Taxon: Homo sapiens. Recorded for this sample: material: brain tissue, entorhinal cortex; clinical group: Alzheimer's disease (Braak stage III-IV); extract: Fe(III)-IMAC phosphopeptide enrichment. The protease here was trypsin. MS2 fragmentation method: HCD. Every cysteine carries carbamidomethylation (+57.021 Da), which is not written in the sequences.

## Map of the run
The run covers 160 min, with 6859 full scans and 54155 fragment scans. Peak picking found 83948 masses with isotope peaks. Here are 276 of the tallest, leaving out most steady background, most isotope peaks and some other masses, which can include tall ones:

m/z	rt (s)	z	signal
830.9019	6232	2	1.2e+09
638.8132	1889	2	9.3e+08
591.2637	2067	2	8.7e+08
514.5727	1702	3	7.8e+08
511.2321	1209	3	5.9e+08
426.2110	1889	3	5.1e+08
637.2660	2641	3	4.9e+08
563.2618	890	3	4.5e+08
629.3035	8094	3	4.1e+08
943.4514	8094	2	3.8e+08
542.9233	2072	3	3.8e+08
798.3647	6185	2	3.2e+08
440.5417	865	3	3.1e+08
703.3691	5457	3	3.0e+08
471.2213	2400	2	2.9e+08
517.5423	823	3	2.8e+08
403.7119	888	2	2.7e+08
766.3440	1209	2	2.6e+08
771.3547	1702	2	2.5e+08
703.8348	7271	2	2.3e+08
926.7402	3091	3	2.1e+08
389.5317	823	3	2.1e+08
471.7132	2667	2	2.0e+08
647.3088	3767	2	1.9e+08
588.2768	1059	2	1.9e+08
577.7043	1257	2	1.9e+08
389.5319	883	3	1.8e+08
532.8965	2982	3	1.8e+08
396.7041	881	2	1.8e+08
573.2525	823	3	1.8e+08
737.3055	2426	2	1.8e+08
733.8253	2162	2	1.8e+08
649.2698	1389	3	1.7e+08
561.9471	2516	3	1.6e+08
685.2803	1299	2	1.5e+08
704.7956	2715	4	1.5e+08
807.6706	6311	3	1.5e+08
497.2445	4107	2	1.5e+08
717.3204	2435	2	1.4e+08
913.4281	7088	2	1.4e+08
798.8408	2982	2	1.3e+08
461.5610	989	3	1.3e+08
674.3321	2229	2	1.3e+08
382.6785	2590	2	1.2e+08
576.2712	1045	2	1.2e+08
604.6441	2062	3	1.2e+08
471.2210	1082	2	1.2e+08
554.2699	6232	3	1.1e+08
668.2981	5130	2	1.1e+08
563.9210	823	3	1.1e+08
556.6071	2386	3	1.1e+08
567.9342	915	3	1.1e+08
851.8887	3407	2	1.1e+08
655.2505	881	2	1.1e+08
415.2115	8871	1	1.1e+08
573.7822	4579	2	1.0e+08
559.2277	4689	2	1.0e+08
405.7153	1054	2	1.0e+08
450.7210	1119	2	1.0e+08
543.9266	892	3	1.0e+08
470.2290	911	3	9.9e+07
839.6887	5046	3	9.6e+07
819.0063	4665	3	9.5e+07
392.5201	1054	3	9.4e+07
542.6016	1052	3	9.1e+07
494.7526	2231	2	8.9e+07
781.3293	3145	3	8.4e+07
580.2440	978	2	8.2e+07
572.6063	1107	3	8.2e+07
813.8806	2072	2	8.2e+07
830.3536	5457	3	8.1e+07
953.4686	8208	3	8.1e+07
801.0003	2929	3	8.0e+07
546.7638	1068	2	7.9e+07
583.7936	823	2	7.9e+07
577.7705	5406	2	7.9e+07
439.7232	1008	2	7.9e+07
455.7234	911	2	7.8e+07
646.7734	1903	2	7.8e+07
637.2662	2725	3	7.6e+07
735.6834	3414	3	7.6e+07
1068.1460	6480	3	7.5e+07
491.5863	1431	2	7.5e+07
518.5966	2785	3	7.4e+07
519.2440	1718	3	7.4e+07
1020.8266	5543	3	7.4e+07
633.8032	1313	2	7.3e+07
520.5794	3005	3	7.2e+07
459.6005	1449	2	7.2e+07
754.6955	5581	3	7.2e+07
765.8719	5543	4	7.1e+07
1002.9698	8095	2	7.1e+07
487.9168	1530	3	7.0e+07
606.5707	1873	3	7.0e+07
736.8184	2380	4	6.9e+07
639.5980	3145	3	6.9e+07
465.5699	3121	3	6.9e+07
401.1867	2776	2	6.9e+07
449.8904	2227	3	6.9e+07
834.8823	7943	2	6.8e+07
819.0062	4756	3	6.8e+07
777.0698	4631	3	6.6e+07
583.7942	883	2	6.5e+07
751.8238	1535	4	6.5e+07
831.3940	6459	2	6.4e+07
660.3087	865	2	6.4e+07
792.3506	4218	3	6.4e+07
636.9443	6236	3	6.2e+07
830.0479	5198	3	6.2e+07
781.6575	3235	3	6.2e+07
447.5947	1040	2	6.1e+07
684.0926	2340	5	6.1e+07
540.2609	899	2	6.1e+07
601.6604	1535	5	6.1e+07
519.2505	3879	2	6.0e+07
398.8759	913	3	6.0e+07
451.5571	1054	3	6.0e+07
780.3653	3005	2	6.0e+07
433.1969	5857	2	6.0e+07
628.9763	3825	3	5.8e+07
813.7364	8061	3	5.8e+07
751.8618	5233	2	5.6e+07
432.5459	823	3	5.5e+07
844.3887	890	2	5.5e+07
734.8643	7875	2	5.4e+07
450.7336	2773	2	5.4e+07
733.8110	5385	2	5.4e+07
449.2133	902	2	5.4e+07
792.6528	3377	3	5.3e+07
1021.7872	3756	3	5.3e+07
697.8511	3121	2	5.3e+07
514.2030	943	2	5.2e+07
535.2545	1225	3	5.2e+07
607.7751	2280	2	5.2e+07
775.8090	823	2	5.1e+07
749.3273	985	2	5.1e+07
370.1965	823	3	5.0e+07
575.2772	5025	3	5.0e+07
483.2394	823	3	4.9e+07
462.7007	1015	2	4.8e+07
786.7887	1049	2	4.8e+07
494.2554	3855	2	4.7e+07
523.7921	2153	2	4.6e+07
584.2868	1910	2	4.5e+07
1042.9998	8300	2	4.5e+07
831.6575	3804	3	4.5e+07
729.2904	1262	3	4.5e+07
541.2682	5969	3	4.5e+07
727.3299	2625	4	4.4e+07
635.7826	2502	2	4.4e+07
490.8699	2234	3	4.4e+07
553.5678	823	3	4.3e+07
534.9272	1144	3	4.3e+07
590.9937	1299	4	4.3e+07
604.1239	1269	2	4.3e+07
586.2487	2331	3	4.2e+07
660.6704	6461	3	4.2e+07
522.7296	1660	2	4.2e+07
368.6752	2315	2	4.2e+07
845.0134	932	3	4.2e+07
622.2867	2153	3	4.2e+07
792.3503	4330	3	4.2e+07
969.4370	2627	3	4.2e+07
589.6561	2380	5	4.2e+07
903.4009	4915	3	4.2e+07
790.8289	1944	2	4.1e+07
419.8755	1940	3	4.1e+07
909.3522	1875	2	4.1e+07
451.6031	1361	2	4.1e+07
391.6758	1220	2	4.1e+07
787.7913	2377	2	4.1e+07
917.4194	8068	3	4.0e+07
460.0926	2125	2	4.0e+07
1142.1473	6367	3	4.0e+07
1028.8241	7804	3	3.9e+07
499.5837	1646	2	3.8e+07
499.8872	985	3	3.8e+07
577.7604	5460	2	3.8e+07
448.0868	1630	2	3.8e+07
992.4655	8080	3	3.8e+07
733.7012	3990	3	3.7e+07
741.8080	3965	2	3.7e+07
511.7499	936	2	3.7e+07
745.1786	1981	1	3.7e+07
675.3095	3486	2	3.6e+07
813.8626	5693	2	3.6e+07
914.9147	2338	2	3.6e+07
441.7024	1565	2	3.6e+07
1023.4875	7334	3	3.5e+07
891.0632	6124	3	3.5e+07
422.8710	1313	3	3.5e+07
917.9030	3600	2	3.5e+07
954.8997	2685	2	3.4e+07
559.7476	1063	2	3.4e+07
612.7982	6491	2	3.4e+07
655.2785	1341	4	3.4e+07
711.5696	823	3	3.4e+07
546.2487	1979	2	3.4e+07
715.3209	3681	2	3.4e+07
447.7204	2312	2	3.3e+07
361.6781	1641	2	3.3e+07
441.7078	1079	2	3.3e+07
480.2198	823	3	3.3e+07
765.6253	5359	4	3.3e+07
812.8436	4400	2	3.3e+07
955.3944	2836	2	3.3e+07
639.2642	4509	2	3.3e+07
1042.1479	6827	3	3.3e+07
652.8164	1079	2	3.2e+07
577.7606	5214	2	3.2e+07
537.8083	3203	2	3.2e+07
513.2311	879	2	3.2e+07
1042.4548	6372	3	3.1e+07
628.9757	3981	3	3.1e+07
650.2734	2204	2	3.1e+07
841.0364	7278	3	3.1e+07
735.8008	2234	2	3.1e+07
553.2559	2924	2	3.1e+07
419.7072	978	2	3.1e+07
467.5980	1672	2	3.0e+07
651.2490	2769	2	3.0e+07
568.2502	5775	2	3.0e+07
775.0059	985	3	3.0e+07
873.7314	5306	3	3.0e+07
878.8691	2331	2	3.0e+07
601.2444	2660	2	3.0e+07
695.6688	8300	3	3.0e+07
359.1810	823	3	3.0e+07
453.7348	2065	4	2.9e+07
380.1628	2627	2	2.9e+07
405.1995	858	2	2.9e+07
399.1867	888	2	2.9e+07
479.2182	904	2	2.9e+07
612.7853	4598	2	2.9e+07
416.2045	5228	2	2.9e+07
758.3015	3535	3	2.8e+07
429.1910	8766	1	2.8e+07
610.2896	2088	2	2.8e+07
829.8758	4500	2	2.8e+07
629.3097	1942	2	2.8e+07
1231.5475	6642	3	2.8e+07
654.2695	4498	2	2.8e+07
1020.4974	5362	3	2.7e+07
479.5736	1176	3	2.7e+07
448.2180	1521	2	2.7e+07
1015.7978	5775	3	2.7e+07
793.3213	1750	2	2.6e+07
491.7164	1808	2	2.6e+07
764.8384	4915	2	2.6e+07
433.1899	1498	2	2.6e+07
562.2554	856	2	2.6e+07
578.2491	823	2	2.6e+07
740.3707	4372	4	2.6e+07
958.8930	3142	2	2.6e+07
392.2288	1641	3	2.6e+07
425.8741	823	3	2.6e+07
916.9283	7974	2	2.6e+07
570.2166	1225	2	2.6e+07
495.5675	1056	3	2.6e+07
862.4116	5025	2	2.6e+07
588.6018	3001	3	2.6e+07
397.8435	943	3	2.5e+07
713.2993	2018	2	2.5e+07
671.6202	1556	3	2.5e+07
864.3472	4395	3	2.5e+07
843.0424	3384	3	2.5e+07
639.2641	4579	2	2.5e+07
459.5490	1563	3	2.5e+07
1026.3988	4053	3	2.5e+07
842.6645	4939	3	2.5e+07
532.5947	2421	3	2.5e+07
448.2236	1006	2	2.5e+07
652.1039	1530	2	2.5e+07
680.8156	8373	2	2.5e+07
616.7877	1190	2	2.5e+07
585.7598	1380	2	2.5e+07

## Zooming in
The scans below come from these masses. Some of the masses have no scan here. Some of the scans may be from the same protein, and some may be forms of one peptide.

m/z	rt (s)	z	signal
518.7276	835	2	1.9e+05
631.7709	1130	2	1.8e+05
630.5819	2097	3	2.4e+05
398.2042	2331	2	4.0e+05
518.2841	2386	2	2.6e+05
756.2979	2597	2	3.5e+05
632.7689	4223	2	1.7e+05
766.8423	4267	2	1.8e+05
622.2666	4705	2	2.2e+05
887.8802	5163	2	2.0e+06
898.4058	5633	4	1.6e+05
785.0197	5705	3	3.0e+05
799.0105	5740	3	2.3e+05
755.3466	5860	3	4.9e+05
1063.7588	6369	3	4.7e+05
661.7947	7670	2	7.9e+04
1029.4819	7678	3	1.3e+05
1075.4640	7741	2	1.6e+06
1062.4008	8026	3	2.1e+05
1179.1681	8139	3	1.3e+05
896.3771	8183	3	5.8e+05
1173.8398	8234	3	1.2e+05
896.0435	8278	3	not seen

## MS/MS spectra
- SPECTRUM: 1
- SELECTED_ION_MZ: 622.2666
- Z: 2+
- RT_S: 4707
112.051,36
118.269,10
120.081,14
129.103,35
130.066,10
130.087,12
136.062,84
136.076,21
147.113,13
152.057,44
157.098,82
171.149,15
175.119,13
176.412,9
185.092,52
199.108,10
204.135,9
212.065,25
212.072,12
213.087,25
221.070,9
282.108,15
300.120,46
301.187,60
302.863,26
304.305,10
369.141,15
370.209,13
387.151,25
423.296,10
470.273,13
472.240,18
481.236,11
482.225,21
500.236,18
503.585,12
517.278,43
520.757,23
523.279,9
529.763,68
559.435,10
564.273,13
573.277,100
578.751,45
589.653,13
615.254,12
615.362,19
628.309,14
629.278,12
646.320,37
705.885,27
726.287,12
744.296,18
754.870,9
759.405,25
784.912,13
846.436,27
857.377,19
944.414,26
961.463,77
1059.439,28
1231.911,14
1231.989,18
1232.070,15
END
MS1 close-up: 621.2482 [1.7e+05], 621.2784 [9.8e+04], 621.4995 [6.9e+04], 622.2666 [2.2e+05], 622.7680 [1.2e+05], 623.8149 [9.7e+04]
Peak annotations: {"147.113": "y1", "204.135": "y2", "301.187": "y3", "615.254": "y5", "744.296": "y6", "857.377": "y7", "944.414": "y8", "1059.439": "y9", "578.751": "y10 2+", "185.092": "b2", "300.120": "b3", "387.151": "b4", "500.236": "b5", "629.278": "b6", "129.103": "y1-H2O", "130.087": "y1-NH3", "370.209": "y4-H3PO4", "517.278": "y5-H3PO4", "646.320": "y6-H3PO4", "726.287": "y6-H2O", "759.405": "y7-H3PO4", "846.436": "y8-H3PO4", "961.463": "y9-H3PO4", "481.236": "y9-H3PO4 2+", "529.763": "y10-H3PO4 2+", "282.108": "b3-H2O", "369.141": "b4-H2O", "482.225": "b5-H2O", "157.098": "a2", "472.240": "a5", "573.277": "precursor-H3PO4 2+", "213.087": "internal PD", "120.081": "Imm-F"}
Best candidate: SPDSLEFS[+79.9663]PGK
Confidence in the match: 99%

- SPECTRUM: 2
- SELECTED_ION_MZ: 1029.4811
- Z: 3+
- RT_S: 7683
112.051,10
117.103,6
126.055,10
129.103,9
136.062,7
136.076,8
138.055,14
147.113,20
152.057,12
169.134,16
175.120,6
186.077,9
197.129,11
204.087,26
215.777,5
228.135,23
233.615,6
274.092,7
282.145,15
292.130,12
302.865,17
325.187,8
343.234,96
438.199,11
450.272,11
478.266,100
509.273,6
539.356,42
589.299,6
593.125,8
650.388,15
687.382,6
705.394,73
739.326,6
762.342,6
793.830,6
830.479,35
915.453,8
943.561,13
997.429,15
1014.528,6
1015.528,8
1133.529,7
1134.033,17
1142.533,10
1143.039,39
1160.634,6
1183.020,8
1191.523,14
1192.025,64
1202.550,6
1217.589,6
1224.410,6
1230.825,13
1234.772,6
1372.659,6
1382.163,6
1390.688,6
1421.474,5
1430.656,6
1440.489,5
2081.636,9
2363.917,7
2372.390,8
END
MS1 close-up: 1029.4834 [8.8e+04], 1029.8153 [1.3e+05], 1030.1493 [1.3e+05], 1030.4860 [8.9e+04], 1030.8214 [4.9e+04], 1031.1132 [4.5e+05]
Peak annotations: {"147.113": "y1", "343.234": "y3", "539.356": "y5", "830.479": "y7", "943.561": "y8", "1191.523": "y22 2+", "228.135": "b2", "325.187": "b3", "509.273": "b5", "705.394": "b7", "129.103": "y1-H2O", "650.388": "y6-NH3", "1372.659": "y12-NH3", "1142.533": "y22-H3PO4 2+", "1183.020": "y22-NH3 2+", "589.299": "b6-NH3", "687.382": "b7-H2O", "282.145": "internal PPS", "438.199": "internal PPGAD", "478.266": "internal PPSPV", "136.076": "Imm-Y"}
Best candidate: VQPPSPVPPGADVS[+79.9663]DSSDDESIYQPVPVK
Confidence in the match: 40%
Lower-ranked matches: VQPPSPVPPGADVSDSSDDES[+79.9663]IYQPVPVK [20%]; VQPPSPVPPGADVSDSS[+79.9663]DDESIYQPVPVK [15%]; VQPPSPVPPGADVSDS[+79.9663]SDDESIYQPVPVK [15%]

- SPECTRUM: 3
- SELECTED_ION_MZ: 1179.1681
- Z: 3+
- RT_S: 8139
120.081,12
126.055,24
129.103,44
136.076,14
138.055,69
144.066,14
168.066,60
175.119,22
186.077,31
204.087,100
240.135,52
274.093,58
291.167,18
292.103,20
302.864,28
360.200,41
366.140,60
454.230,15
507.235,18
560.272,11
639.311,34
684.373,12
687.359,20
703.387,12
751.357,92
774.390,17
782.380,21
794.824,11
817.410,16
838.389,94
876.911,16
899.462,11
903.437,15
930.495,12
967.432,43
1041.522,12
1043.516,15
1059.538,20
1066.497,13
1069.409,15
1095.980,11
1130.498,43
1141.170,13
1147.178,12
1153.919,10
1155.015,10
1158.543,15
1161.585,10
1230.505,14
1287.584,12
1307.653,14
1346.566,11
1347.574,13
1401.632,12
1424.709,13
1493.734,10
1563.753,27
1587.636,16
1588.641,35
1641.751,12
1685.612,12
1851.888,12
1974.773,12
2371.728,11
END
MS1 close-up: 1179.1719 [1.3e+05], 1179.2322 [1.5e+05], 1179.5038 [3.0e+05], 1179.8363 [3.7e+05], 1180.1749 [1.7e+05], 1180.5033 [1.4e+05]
Peak annotations: {"175.119": "y1", "360.200": "y4", "507.235": "y5", "751.357": "y7", "838.389": "y8", "967.432": "y9", "1130.498": "y10", "1346.566": "y12", "1685.612": "y15", "817.410": "b7", "930.495": "b8", "1059.538": "b9", "1307.653": "b11", "1588.641": "b28 2+", "687.359": "y7-CH4SO", "774.390": "y8-CH4SO", "903.437": "y9-CH4SO", "1066.497": "y10-CH4SO", "1587.636": "y15-H3PO4", "240.135": "b2-H2O", "684.373": "b6-H2O", "1041.522": "b9-H2O", "560.272": "internal PSFID", "120.081": "Imm-F", "136.076": "Imm-Y", "1347.574": "y12 13C"}
Best candidate: EKPSFIDLETFNAGSDVGS[+79.9663]DSEYESPFM[+15.9949]GGAR
Confidence in the match: 75%
Lower-ranked matches: EKPSFIDLETFNAGSDVGSDS[+79.9663]EYESPFM[+15.9949]GGAR [10%]; none of these [15%]

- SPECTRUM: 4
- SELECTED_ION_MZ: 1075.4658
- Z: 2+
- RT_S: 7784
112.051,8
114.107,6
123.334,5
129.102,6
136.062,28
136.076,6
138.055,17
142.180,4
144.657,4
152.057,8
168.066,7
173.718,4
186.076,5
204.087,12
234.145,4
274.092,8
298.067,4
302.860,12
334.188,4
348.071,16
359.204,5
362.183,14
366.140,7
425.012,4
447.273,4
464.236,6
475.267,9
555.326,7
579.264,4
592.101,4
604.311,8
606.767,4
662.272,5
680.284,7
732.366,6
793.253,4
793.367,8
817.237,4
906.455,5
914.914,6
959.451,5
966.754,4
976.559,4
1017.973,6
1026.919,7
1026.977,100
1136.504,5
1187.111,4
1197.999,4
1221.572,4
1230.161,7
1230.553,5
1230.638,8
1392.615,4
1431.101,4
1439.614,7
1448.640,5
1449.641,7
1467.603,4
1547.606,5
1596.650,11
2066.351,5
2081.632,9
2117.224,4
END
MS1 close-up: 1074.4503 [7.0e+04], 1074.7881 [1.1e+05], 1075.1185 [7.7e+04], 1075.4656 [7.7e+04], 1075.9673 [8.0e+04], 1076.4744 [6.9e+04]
Peak annotations: {"234.145": "y2", "464.236": "y4", "579.264": "y5", "362.183": "b3", "475.267": "b4", "604.311": "b5", "732.366": "b7", "129.102": "y1-H2O", "1448.640": "y14-H3PO4", "1439.614": "b13-NH3", "334.188": "a3", "447.273": "a4", "1449.641": "y14-H3PO4 13C"}
Best candidate: [-17.0265]-QLHLEGASLELS[+79.9663]DDDTESK
Confidence in the match: 55%
Lower-ranked matches: [-17.0265]-QLHLEGAS[+79.9663]LELSDDDTESK [30%]

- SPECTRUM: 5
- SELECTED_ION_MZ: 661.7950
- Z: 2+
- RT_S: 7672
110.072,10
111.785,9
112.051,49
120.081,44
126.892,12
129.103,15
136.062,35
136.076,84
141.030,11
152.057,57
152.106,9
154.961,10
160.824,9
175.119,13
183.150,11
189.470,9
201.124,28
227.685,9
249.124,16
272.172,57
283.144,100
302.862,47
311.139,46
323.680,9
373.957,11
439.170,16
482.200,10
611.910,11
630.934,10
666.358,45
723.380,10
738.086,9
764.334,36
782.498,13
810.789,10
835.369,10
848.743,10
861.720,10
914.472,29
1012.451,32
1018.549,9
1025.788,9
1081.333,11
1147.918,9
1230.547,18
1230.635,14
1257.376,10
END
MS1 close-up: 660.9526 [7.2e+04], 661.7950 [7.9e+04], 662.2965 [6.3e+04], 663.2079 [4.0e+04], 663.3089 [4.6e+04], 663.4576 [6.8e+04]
Peak annotations: {"175.119": "y1", "272.172": "y2", "439.170": "y3", "764.334": "y6", "1012.451": "y8", "311.139": "b2", "666.358": "y6-H3PO4", "914.472": "y8-H3PO4", "283.144": "a2", "249.124": "internal FT", "120.081": "Imm-F", "136.076": "Imm-Y"}
Best candidate: YFFTPLDS[+79.9663]PR
Confidence in the match: 99%

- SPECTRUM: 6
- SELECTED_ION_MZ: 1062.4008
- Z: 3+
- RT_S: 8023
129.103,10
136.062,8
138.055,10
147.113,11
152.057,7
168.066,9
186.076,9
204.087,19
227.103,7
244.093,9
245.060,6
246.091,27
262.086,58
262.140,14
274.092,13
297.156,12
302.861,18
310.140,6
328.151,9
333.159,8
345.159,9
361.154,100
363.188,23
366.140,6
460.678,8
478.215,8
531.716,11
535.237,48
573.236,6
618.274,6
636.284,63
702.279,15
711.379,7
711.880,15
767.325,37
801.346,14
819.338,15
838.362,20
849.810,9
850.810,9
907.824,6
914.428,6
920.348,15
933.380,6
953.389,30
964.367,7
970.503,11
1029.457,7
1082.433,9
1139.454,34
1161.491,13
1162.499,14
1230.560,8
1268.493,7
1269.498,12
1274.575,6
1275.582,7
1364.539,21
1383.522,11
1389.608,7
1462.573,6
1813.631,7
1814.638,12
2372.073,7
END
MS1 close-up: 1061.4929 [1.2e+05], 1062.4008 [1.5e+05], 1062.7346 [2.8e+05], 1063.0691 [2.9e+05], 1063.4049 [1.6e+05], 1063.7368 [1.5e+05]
Peak annotations: {"147.113": "y1", "262.140": "y2", "363.188": "y3", "478.215": "y4", "535.237": "y5", "636.284": "y6", "767.325": "y7", "838.362": "y8", "953.389": "y9", "1082.433": "y10", "1139.454": "y11", "1268.493": "y12", "1383.522": "y13", "262.086": "b2", "361.154": "b3", "819.338": "b7", "933.380": "b8", "1161.491": "b10", "1274.575": "b11", "1389.608": "b12", "129.103": "y1-H2O", "618.274": "y6-H2O", "849.810": "y16-H3PO4 2+", "1813.631": "y17-H3PO4", "245.060": "b2-NH3", "297.156": "b3-CH4SO", "333.159": "a3", "227.103": "internal PE", "244.093": "internal NE", "246.091": "internal MN", "310.140": "internal PET-H2O", "328.151": "internal PET", "573.236": "internal PETMN", "702.279": "internal PETMNE", "1162.499": "b10 13C", "1275.582": "b11 13C", "1814.638": "y17-H3PO4 13C"}
Best candidate: M[+15.9949]NVPETMNEVLDMS[+79.9663]DDEGEDAMTGDTDK
Confidence in the match: 95%

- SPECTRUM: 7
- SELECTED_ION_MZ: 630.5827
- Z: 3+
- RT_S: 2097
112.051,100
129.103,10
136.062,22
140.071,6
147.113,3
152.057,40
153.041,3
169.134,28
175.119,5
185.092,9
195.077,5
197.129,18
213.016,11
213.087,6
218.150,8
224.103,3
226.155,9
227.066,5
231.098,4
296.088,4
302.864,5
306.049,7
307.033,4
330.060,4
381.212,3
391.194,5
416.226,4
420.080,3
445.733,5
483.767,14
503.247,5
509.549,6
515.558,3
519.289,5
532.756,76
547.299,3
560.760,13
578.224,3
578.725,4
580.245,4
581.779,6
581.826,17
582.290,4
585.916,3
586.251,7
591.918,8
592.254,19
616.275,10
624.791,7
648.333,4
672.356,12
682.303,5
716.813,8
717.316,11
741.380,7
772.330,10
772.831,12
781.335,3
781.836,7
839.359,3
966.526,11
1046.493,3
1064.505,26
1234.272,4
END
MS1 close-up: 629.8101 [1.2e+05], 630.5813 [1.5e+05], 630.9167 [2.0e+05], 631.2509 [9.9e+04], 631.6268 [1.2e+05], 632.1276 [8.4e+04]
Peak annotations: {"175.119": "y1", "391.194": "y3", "519.289": "y4", "648.333": "y5", "381.212": "y6 2+", "445.733": "y7 2+", "503.247": "y8 2+", "560.760": "y9 2+", "624.791": "y10 2+", "682.303": "y11 2+", "231.098": "b2", "616.275": "y10-NH3 2+", "716.813": "y12-H3PO4 2+", "781.335": "y13-H3PO4 2+", "213.087": "b2-H2O", "717.316": "y12-H3PO4 2+ 13C"}
Best candidate: ETES[+79.9663]DQDDEIEKTDR
Confidence in the match: 90%

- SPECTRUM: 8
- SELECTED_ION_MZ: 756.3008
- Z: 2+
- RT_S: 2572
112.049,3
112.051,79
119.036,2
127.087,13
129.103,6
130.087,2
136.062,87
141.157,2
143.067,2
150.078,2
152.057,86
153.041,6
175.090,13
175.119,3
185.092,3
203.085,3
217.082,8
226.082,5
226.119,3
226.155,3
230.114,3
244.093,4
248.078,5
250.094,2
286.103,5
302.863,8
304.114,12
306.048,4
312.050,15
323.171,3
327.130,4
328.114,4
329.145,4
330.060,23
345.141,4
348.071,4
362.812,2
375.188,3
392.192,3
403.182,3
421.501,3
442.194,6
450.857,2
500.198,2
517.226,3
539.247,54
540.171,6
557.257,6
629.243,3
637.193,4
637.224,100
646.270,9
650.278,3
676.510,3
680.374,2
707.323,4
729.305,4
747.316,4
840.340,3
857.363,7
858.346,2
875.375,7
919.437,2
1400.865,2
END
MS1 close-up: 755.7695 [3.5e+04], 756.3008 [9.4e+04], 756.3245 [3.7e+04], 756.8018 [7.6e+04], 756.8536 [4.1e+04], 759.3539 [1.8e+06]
Peak annotations: {"540.171": "y4", "637.224": "y5", "304.114": "b3", "403.182": "b4", "517.226": "b5", "646.270": "b6", "747.316": "b7", "875.375": "b8", "217.082": "y2-H3PO4", "345.141": "y3-H3PO4", "442.194": "y4-H3PO4", "539.247": "y5-H3PO4", "286.103": "b3-H2O", "500.198": "b5-NH3", "629.243": "b6-NH3", "729.305": "b7-H2O", "857.363": "b8-H2O", "858.346": "b8-NH3", "375.188": "a4", "323.171": "internal QPP", "329.145": "internal DVN"}
Best candidate: TSDVNETQPPQS[+79.9663]E
Confidence in the match: 99%

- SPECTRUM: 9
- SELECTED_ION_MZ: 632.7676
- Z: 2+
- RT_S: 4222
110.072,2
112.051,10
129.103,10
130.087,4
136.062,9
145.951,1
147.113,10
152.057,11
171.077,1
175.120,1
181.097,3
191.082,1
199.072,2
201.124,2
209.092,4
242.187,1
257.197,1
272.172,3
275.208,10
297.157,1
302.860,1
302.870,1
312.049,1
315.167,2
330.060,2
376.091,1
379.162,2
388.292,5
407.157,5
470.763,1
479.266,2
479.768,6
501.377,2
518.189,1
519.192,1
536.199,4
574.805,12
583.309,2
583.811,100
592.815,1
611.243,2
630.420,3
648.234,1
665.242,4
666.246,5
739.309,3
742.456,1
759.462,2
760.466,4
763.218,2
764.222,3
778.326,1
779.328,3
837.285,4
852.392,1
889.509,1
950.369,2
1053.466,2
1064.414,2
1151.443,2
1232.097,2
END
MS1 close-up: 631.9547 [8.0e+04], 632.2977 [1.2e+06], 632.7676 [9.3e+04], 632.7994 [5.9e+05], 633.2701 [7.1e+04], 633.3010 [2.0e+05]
Peak annotations: {"147.113": "y1", "837.285": "y6", "950.369": "y7", "1064.414": "y8", "1151.443": "y9", "201.124": "b2", "315.167": "b3", "129.103": "y1-H2O", "130.087": "y1-NH3", "739.309": "y6-H3PO4", "852.392": "y7-H3PO4", "1053.466": "y9-H3PO4", "297.157": "b3-H2O"}
Best candidate: ISNIT[+79.9663]CDSFK
Confidence in the match: 50%
Lower-ranked matches: ISNITCDS[+79.9663]FK [40%]

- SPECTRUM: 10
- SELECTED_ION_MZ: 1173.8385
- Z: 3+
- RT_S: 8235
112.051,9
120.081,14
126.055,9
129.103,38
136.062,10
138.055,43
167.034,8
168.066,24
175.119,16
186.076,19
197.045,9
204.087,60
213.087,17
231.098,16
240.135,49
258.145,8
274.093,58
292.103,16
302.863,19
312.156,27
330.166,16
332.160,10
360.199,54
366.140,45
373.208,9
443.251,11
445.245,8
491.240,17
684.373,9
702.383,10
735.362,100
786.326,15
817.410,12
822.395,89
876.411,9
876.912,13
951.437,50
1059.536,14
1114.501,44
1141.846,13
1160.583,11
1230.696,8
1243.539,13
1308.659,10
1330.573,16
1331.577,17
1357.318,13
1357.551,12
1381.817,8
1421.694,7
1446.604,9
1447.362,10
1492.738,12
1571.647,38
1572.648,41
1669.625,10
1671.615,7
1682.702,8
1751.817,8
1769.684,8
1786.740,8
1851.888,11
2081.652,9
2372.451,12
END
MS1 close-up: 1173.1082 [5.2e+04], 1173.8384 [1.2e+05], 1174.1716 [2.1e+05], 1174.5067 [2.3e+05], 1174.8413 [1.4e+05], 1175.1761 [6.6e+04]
Peak annotations: {"175.119": "y1", "360.199": "y4", "491.240": "y5", "735.362": "y7", "822.395": "y8", "951.437": "y9", "1114.501": "y10", "1243.539": "y11", "1330.573": "y12", "1669.625": "y15", "258.145": "b2", "702.383": "b6", "817.410": "b7", "1059.536": "b9", "1160.583": "b10", "1421.694": "b12", "1492.738": "b13", "1751.817": "b16", "876.411": "b16 2+", "1571.647": "y15-H3PO4", "786.326": "y15-H3PO4 2+", "240.135": "b2-H2O", "684.373": "b6-H2O", "213.087": "internal ET-H2O", "231.098": "internal ET", "332.160": "internal PSF", "445.245": "internal PSFI", "120.081": "Imm-F", "876.912": "b16 2+ 13C", "1331.577": "y12 13C", "1572.648": "y15-H3PO4 13C"}
Best candidate: EKPSFIDLETFNAGSDVGS[+79.9663]DSEYESPFMGGAR
Confidence in the match: 98%

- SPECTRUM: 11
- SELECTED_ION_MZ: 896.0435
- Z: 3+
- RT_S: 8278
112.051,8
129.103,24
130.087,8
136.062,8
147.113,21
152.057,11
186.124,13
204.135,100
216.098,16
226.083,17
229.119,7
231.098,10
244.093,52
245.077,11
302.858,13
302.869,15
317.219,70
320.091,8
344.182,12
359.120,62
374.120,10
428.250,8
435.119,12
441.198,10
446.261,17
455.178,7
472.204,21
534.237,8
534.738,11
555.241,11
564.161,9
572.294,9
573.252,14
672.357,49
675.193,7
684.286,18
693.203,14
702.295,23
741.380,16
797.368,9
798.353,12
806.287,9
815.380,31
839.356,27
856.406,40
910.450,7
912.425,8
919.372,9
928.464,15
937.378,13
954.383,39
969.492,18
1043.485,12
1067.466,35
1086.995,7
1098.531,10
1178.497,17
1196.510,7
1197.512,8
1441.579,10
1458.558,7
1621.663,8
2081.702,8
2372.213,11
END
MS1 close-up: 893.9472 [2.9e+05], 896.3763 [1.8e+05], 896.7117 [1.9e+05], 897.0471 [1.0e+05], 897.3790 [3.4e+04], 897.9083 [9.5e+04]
Peak annotations: {"147.113": "y1", "204.135": "y2", "317.219": "y3", "446.261": "y4", "672.357": "y6", "839.356": "y7", "954.383": "y8", "1067.466": "y9", "534.237": "y9 2+", "1196.510": "y10", "244.093": "b2", "359.120": "b3", "472.204": "b4", "573.252": "b5", "702.295": "b6", "815.380": "b7", "928.464": "b8", "129.103": "y1-H2O", "130.087": "y1-NH3", "186.124": "y2-H2O", "428.250": "y4-H2O", "741.380": "y7-H3PO4", "856.406": "y8-H3PO4", "969.492": "y9-H3PO4", "1098.531": "y10-H3PO4", "1178.497": "y10-H2O", "226.083": "b2-H2O", "455.178": "b4-NH3", "555.241": "b5-H2O", "684.286": "b6-H2O", "797.368": "b7-H2O", "798.353": "b7-NH3", "910.450": "b8-H2O", "216.098": "a2", "229.119": "internal DL", "231.098": "internal TE", "245.077": "internal ED", "320.091": "internal GM[+15.9949]D", "344.182": "internal LTE", "374.120": "internal DEE", "1197.512": "y10 13C"}
Best candidate: NEDLTELLNGM[+15.9949]DEELDS[+79.9663]PEELGK
Confidence in the match: 90%

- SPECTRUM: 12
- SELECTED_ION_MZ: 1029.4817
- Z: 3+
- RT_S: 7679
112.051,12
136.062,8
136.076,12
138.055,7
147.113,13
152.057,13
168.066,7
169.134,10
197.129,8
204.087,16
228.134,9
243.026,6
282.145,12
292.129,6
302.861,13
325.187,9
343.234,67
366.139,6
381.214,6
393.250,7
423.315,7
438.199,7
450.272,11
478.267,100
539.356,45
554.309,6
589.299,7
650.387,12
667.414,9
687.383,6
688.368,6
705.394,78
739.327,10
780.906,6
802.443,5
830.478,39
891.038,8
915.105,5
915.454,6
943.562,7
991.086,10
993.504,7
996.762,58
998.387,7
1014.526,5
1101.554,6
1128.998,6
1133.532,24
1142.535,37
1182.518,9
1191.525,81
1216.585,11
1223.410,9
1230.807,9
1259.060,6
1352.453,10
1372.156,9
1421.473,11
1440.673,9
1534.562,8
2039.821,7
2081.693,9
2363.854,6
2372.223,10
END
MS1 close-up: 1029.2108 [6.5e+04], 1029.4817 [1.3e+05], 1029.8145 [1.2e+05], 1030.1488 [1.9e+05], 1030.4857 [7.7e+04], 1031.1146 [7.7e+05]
Peak annotations: {"147.113": "y1", "343.234": "y3", "539.356": "y5", "667.414": "y6", "830.478": "y7", "943.562": "y8", "1191.525": "y22 2+", "228.134": "b2", "325.187": "b3", "705.394": "b7", "802.443": "b8", "650.387": "y6-NH3", "1142.535": "y22-H3PO4 2+", "1182.518": "y22-H2O 2+", "589.299": "b6-NH3", "687.383": "b7-H2O", "688.368": "b7-NH3", "169.134": "internal PV-CO", "197.129": "internal PV", "282.145": "internal PPS", "292.129": "internal YQ", "381.214": "internal PSPV", "393.250": "internal PVPV", "438.199": "internal PPGAD", "478.267": "internal PPSPV", "136.076": "Imm-Y"}
Best candidate: VQPPSPVPPGADVSDSSDDES[+79.9663]IYQPVPVK
Confidence in the match: 30%
Lower-ranked matches: VQPPSPVPPGADVSDSS[+79.9663]DDESIYQPVPVK [20%]; VQPPSPVPPGADVSDS[+79.9663]SDDESIYQPVPVK [20%]; VQPPSPVPPGADVS[+79.9663]DSSDDESIYQPVPVK [20%]

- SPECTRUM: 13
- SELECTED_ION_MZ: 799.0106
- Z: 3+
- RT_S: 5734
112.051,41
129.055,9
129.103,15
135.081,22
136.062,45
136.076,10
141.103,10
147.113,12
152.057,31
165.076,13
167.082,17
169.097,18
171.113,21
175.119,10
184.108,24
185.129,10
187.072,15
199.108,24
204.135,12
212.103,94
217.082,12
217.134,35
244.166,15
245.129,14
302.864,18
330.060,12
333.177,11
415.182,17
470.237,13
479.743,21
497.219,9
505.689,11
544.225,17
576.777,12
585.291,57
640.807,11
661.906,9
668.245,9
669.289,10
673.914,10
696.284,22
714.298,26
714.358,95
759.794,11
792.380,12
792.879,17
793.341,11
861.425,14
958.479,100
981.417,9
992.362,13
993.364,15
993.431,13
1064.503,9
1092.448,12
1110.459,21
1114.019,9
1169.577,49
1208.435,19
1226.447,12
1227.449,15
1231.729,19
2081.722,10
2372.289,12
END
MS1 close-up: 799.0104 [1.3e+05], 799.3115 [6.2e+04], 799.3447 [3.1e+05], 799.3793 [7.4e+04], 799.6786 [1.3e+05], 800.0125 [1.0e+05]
Peak annotations: {"147.113": "y1", "204.135": "y2", "333.177": "y3", "470.237": "y4", "714.358": "y6", "861.425": "y7", "958.479": "y8", "479.743": "y8 2+", "1169.577": "y10", "585.291": "y10 2+", "792.380": "y14 2+", "199.108": "b2", "415.182": "b4", "544.225": "b5", "1226.447": "b11", "129.103": "y1-H2O", "576.777": "y10-NH3 2+", "640.807": "y11-H2O 2+", "714.298": "b7-H3PO4", "992.362": "b9-H2O", "1208.435": "b11-H2O", "171.113": "a2", "793.341": "precursor-NH3 3+", "184.108": "internal PN-CO", "187.072": "internal EG", "212.103": "internal PN", "217.082": "internal TD", "217.134": "internal PF-CO", "245.129": "internal PF", "792.879": "y14 2+ 13C", "993.364": "b9-H2O 13C", "1227.449": "b11 13C"}
Best candidate: TPTDEST[+79.9663]PTSEPNPFPFHEGK
Confidence in the match: 60%
Lower-ranked matches: TPTDES[+79.9663]TPTSEPNPFPFHEGK [40%]

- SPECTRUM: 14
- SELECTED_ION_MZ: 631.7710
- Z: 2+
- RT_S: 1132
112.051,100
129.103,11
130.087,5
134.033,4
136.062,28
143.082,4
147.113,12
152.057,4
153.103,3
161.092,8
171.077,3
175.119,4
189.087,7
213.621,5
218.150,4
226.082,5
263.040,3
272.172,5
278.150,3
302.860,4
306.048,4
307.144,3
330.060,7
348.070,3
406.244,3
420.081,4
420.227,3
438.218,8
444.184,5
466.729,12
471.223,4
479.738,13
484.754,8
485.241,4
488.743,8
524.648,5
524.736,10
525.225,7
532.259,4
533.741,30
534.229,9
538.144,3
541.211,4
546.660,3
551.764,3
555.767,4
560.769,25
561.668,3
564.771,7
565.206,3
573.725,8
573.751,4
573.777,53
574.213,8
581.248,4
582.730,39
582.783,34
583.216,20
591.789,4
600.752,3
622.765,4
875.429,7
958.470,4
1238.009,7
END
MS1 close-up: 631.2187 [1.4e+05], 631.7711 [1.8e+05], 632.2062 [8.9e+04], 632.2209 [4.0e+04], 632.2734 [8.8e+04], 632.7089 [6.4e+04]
Peak annotations: {"147.113": "y1", "307.144": "y2", "420.227": "y3", "581.248": "y9 2+", "189.087": "b2", "129.103": "y1-H2O", "130.087": "y1-NH3", "875.429": "y7-H3PO4", "438.218": "y7-H3PO4 2+", "488.743": "y8-H3PO4 2+", "532.259": "y9-H3PO4 2+", "171.077": "b2-H2O", "161.092": "a2", "582.783": "precursor-H3PO4 2+", "622.765": "precursor-H2O 2+"}
Best candidate: TSTS[+79.9663]EKELCK
Confidence in the match: 98%

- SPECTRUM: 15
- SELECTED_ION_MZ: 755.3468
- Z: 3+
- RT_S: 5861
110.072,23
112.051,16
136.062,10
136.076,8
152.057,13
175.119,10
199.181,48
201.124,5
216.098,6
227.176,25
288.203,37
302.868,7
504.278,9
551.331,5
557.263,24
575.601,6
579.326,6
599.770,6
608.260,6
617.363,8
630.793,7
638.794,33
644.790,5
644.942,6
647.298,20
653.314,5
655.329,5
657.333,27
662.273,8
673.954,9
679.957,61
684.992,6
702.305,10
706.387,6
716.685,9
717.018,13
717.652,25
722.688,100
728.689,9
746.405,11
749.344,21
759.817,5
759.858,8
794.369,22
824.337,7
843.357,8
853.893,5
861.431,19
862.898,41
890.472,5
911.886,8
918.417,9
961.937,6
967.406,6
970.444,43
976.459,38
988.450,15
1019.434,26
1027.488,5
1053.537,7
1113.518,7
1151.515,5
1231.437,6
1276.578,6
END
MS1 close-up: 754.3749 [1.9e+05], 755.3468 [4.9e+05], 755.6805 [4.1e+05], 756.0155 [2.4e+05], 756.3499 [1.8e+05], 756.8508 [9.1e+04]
Peak annotations: {"175.119": "y1", "288.203": "y2", "504.278": "y4", "617.363": "y5", "746.405": "y6", "861.431": "y7", "976.459": "y8", "1113.518": "y9", "557.263": "y9 2+", "1276.578": "y10", "638.794": "y10 2+", "759.858": "y12 2+", "843.357": "y13 2+", "911.886": "y14 2+", "1019.434": "y16 2+", "679.957": "y16 3+", "717.652": "y17 3+", "227.176": "b2", "579.326": "b5", "988.450": "b8", "1151.515": "b9", "644.790": "b10 2+", "702.305": "b11 2+", "759.817": "b12 2+", "824.337": "b13 2+", "794.369": "y13-H3PO4 2+", "862.898": "y14-H3PO4 2+", "967.406": "y15-NH3 2+", "890.472": "b8-H3PO4", "970.444": "b8-H2O", "1053.537": "b9-H3PO4", "653.314": "b11-H3PO4 2+", "199.181": "a2", "551.331": "a5", "722.688": "precursor-H3PO4 3+", "749.344": "precursor-H2O 3+", "201.124": "internal LS", "216.098": "internal SQ", "110.072": "Imm-H", "136.076": "Imm-Y"}
Best candidate: LLSQHS[+79.9663]IEYHDDELSELR
Confidence in the match: 99%

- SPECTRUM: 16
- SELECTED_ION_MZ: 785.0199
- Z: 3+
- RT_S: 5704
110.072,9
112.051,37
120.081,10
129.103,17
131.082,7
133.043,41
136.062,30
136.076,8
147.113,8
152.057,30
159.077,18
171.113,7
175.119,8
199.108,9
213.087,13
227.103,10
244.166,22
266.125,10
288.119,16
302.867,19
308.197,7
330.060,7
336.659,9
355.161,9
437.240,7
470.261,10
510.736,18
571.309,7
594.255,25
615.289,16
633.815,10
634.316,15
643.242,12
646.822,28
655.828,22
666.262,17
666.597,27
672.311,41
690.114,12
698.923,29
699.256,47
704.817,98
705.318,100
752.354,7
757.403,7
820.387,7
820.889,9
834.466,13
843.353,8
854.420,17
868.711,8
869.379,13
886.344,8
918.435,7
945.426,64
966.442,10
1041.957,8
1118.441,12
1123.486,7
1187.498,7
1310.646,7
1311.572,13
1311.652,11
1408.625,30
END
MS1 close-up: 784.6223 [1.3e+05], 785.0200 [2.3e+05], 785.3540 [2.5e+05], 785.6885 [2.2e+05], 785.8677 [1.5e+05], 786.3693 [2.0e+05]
Peak annotations: {"147.113": "y1", "843.353": "y7", "1311.572": "y11", "1408.625": "y12", "704.817": "y12 2+", "266.125": "b2", "615.289": "b5", "672.311": "b6", "336.659": "b6 2+", "945.426": "b8", "129.103": "y1-H2O", "1310.646": "y12-H3PO4", "655.828": "y12-H3PO4 2+", "820.889": "y15-H3PO4 2+", "752.354": "precursor-H3PO4 3+", "308.197": "internal PPL", "437.240": "internal PPLE", "110.072": "Imm-H", "133.043": "Imm-C(cam)", "136.076": "Imm-Y", "705.318": "y12 2+ 13C", "1311.652": "y12-H3PO4 13C"}
Best candidate: HQSYVGLCPPLEETETS[+79.9663]PTK
Confidence in the match: 50%
Lower-ranked matches: HQSYVGLCPPLEET[+79.9663]ETSPTK [20%]; HQSYVGLCPPLEETET[+79.9663]SPTK [15%]; none of these [15%]

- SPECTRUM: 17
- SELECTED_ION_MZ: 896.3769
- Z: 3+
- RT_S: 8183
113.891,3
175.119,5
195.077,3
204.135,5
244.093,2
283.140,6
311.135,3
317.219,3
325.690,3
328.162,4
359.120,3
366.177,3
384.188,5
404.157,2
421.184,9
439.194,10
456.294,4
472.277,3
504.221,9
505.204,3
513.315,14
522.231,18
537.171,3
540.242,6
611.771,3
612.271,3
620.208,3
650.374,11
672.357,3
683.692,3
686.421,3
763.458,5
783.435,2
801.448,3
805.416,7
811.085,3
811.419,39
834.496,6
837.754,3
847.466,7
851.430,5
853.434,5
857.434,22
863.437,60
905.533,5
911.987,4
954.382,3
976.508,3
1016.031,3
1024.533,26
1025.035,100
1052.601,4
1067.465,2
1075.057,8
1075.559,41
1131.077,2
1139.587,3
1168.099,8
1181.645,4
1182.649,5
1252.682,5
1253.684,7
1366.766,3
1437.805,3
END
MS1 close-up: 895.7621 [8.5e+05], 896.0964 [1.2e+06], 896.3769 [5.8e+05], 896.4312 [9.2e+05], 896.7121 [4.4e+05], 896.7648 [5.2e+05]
Peak annotations: {"204.135": "y2", "317.219": "y3", "672.357": "y6", "954.382": "y8", "1067.465": "y9", "244.093": "b2", "359.120": "b3"}
Best candidate: NEDLTELLN[+0.9840]GM[+15.9949]DEELDS[+79.9663]PEELGK
Confidence in the match: 45%
Lower-ranked matches: none of these [55%]

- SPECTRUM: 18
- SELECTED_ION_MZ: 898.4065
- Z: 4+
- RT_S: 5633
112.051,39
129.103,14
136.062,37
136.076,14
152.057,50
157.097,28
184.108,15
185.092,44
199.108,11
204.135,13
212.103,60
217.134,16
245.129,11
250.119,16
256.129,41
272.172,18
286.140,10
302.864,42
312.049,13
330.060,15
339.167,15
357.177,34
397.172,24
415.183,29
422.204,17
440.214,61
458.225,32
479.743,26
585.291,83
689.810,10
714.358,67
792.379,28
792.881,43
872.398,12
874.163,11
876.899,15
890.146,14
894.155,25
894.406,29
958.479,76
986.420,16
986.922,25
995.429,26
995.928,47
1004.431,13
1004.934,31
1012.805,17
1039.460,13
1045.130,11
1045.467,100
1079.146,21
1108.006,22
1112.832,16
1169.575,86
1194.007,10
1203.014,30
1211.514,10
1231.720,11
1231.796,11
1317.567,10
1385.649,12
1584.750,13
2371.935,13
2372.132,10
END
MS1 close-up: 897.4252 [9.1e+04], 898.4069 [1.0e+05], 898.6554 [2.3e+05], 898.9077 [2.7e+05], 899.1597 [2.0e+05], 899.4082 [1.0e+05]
Peak annotations: {"204.135": "y2", "714.358": "y6", "958.479": "y8", "479.743": "y8 2+", "1169.575": "y10", "585.291": "y10 2+", "1385.649": "y12", "792.379": "y14 2+", "1045.130": "y28 3+", "185.092": "b2", "256.129": "b3", "357.177": "b4", "458.225": "b5", "872.398": "b9", "1004.431": "b19 2+", "1211.514": "b23 2+", "129.103": "y1-H2O", "339.167": "b4-H2O", "440.214": "b5-H2O", "995.429": "b19-H2O 2+", "1203.014": "b23-NH3 2+", "157.097": "a2", "894.155": "precursor-NH3 4+", "184.108": "internal PN-CO", "199.108": "internal TP", "212.103": "internal PN", "217.134": "internal PF-CO", "245.129": "internal PF", "286.140": "internal STP", "415.183": "internal TTPD", "792.881": "y14 2+ 13C", "894.406": "precursor-NH3 4+ 13C", "995.928": "b19-H2O 2+ 13C", "1004.934": "b19 2+ 13C"}
Best candidate: SPATTPDTTPART[+79.9663]PTDESTPTSEPNPFPFHEGK
Confidence in the match: 40%
Lower-ranked matches: SPATTPDTTPARTPTDEST[+79.9663]PTSEPNPFPFHEGK [15%]; SPATTPDTTPARTPTDES[+79.9663]TPTSEPNPFPFHEGK [15%]; SPATTPDTTPARTPT[+79.9663]DESTPTSEPNPFPFHEGK [10%]; none of these [20%]

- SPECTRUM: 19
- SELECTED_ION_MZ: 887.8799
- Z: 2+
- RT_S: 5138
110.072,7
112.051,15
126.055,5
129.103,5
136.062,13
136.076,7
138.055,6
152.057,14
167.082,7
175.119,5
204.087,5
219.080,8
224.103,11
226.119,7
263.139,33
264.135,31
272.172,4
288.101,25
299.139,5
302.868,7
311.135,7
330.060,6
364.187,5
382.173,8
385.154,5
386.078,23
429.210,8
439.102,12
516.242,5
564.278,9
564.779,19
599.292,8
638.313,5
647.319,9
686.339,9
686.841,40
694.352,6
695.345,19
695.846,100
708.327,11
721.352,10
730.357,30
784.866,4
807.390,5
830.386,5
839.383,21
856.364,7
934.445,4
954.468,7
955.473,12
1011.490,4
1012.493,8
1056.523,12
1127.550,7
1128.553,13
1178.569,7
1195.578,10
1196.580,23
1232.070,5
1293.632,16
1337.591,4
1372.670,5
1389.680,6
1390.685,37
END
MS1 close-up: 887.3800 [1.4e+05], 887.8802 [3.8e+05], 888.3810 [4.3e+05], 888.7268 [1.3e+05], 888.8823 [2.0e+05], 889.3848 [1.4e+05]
Peak annotations: {"175.119": "y1", "638.313": "y11 2+", "1389.680": "y12", "695.345": "y12 2+", "219.080": "b2", "386.078": "b3", "686.339": "y12-H2O 2+", "288.101": "b3-H3PO4", "110.072": "Imm-H"}
Best candidate: M[+15.9949]AS[+79.9663]NHKSSAARPVS[+79.9663]R
Confidence in the match: 25%
Lower-ranked matches: M[+15.9949]AS[+79.9663]NHKS[+79.9663]SAARPVSR [15%]; M[+15.9949]AS[+79.9663]NHKSS[+79.9663]AARPVSR [15%]; none of these [45%]

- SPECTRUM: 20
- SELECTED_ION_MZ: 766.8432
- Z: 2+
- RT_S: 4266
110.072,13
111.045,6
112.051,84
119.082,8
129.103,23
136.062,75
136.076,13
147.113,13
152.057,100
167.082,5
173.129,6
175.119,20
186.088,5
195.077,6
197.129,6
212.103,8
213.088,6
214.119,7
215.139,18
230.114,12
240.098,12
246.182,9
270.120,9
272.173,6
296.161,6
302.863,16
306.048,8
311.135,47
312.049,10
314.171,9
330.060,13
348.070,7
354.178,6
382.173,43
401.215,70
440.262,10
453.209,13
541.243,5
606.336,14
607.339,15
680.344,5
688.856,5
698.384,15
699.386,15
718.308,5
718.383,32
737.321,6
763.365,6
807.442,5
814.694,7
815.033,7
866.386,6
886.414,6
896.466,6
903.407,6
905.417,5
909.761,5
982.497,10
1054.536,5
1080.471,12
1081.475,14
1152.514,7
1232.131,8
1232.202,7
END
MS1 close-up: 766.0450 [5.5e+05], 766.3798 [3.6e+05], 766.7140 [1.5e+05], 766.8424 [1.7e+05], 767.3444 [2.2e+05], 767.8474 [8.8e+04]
Peak annotations: {"175.119": "y1", "401.215": "y3", "698.384": "y6", "1080.471": "y9", "240.098": "b2", "311.135": "b3", "382.173": "b4", "453.209": "b5", "982.497": "y9-H3PO4", "737.321": "b8-H3PO4", "212.103": "a2", "354.178": "a4", "214.119": "internal AAA", "230.114": "internal AAS", "1081.475": "y9 13C"}
Best candidate: [-17.0265]-QQAAASQS[+79.9663]PSLPER
Confidence in the match: 70%
Lower-ranked matches: [-17.0265]-QQAAAS[+79.9663]QSPSLPER [25%]

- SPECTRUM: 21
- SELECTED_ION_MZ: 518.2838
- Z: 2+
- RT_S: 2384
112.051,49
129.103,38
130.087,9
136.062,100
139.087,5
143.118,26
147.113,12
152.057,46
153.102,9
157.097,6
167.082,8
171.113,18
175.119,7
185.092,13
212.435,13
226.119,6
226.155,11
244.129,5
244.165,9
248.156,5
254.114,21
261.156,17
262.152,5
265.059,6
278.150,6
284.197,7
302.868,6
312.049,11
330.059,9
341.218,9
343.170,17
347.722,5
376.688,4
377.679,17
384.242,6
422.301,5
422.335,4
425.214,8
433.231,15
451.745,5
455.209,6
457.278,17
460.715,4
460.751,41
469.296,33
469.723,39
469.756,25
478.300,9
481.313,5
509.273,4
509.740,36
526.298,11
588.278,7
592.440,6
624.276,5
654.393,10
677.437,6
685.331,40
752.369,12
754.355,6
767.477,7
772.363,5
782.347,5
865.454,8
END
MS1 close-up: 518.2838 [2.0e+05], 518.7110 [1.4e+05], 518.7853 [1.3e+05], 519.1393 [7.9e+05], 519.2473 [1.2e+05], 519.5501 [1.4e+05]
Peak annotations: {"147.113": "y1", "261.156": "y2", "457.278": "y4", "624.276": "y5", "752.369": "y6", "376.688": "y6 2+", "865.454": "y7", "433.231": "y7 2+", "171.113": "b2", "284.197": "b3", "129.103": "y1-H2O", "130.087": "y1-NH3", "244.129": "y2-NH3", "526.298": "y5-H3PO4", "654.393": "y6-H3PO4", "767.477": "y7-H3PO4", "384.242": "y7-H3PO4 2+", "153.102": "b2-H2O", "481.313": "b5-H3PO4", "677.437": "b7-H3PO4", "143.118": "a2", "469.296": "precursor-H3PO4 2+"}
Best candidate: GLLKS[+79.9663]PVNK
Confidence in the match: 99%

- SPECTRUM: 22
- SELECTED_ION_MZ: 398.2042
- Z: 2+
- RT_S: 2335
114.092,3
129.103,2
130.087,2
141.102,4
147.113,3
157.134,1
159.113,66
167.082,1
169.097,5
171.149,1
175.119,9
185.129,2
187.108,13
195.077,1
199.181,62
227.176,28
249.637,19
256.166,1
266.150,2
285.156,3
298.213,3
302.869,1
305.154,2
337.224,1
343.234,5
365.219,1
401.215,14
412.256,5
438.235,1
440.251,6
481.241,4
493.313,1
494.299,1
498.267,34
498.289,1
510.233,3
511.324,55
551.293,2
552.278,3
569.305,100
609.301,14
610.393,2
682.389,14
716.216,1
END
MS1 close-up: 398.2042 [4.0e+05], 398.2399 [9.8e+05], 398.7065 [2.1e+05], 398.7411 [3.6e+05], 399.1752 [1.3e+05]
Peak annotations: {"147.113": "y1", "343.234": "y3", "510.233": "y4", "609.301": "y5", "305.154": "y5 2+", "187.108": "b2", "129.103": "y1-H2O", "130.087": "y1-NH3", "412.256": "y4-H3PO4", "511.324": "y5-H3PO4", "256.166": "y5-H3PO4 2+", "610.393": "y6-H3PO4", "169.097": "b2-H2O", "159.113": "a2"}
Best candidate: SVVS[+79.9663]PVK
Confidence in the match: 99%

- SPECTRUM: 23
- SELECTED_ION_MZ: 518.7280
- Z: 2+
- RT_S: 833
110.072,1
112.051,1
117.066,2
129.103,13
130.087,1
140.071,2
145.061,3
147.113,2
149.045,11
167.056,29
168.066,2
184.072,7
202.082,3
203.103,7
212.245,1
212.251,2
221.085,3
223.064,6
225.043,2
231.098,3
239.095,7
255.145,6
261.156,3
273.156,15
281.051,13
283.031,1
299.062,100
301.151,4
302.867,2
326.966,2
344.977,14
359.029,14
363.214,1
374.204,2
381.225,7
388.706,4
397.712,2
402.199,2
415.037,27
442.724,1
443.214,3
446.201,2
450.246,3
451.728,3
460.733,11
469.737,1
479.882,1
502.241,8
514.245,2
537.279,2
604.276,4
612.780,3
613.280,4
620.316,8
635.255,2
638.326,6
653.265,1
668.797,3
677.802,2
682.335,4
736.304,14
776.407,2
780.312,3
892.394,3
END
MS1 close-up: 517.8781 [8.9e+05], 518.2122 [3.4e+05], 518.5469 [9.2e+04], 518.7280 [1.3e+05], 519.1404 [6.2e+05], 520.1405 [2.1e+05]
Peak annotations: {"147.113": "y1", "381.225": "y3", "635.255": "y5", "736.304": "y6", "892.394": "y8", "145.061": "b2", "202.082": "b3", "301.151": "b4", "402.199": "b5", "129.103": "y1-H2O", "130.087": "y1-NH3", "363.214": "y3-H2O", "450.246": "y4-H3PO4", "537.279": "y5-H3PO4", "638.326": "y6-H3PO4", "397.712": "y8-H3PO4 2+", "184.072": "b3-H2O", "117.066": "a2", "273.156": "a4", "374.204": "a5", "469.737": "precursor-H3PO4 2+", "110.072": "Imm-H"}
Best candidate: GSGVTSS[+79.9663]PHK
Confidence in the match: 90%
Lower-ranked matches: GSGVTS[+79.9663]SPHK [10%]

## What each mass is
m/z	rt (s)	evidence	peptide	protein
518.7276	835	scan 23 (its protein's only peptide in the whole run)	GSGVTSS[+79.9663]PHK (site uncertain)	MTCL1 (rests on one peptide)
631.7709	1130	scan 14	TSTS[+79.9663]EKELCK	ANK3
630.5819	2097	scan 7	ETES[+79.9663]DQDDEIEKTDR	ANK3
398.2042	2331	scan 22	SVVS[+79.9663]PVK	ANK3
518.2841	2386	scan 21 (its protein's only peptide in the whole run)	GLLKS[+79.9663]PVNK	ASTN2 (rests on one peptide)
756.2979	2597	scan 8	TSDVNETQPPQS[+79.9663]E	MYH10 (or a close relative)
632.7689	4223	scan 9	ISNIT[+79.9663]CDSFK (site uncertain)	PHYHIPL
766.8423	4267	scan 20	[-17.0265]-QQAAASQS[+79.9663]PSLPER (site uncertain)	ANK3
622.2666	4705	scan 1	SPDSLEFS[+79.9663]PGK	ANK3
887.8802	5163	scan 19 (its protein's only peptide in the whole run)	M[+15.9949]AS[+79.9663]NHKSSAARPVS[+79.9663]R (only a guess)	IFT74, if the peptide is right (rests on one peptide)
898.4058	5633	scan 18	SPATTPDTTPART[+79.9663]PTDESTPTSEPNPFPFHEGK (only a guess)	ANK3, if the peptide is right
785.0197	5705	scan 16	HQSYVGLCPPLEETETS[+79.9663]PTK (site uncertain)	ANK3
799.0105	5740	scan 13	TPTDEST[+79.9663]PTSEPNPFPFHEGK (site uncertain)	ANK3
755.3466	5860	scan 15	LLSQHS[+79.9663]IEYHDDELSELR	ANK3
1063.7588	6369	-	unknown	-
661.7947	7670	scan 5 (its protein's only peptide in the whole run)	YFFTPLDS[+79.9663]PR	SEH1L (rests on one peptide)
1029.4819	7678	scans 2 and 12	VQPPSPVPPGADVS[+79.9663]DSSDDESIYQPVPVK (site uncertain)	ANK3
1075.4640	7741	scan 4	[-17.0265]-QLHLEGASLELS[+79.9663]DDDTESK (site uncertain)	MYH10 (or a close relative)
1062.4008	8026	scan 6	M[+15.9949]NVPETMNEVLDMS[+79.9663]DDEGEDAMTGDTDK	a variant or close relative of ANK3
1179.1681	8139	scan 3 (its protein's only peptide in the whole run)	EKPSFIDLETFNAGSDVGS[+79.9663]DSEYESPFM[+15.9949]GGAR (site uncertain)	SLC39A3 (rests on one peptide)
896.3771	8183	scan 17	NEDLTELLN[+0.9840]GM[+15.9949]DEELDS[+79.9663]PEELGK (only a guess)	ANK3, if the peptide is right
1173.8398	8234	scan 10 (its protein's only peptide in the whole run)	EKPSFIDLETFNAGSDVGS[+79.9663]DSEYESPFMGGAR	SLC39A3 (rests on one peptide)
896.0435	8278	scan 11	NEDLTELLNGM[+15.9949]DEELDS[+79.9663]PEELGK	ANK3

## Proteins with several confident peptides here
- Scans 1, 2, 6, 7, 11, 12, 13, 14, 15, 16, 20 and 22: 11 peptides of Ankyrin-3 (ANK3, Q12955) or of its close relatives. Scans 17 and 18 may belong here too.
- Scans 4 and 8: 2 peptides of Isoform 2 of Myosin-10 (MYH10, P35580-2). These scans cover residues 1961-1992 of its 1992 residues. Each could also come from a close relative.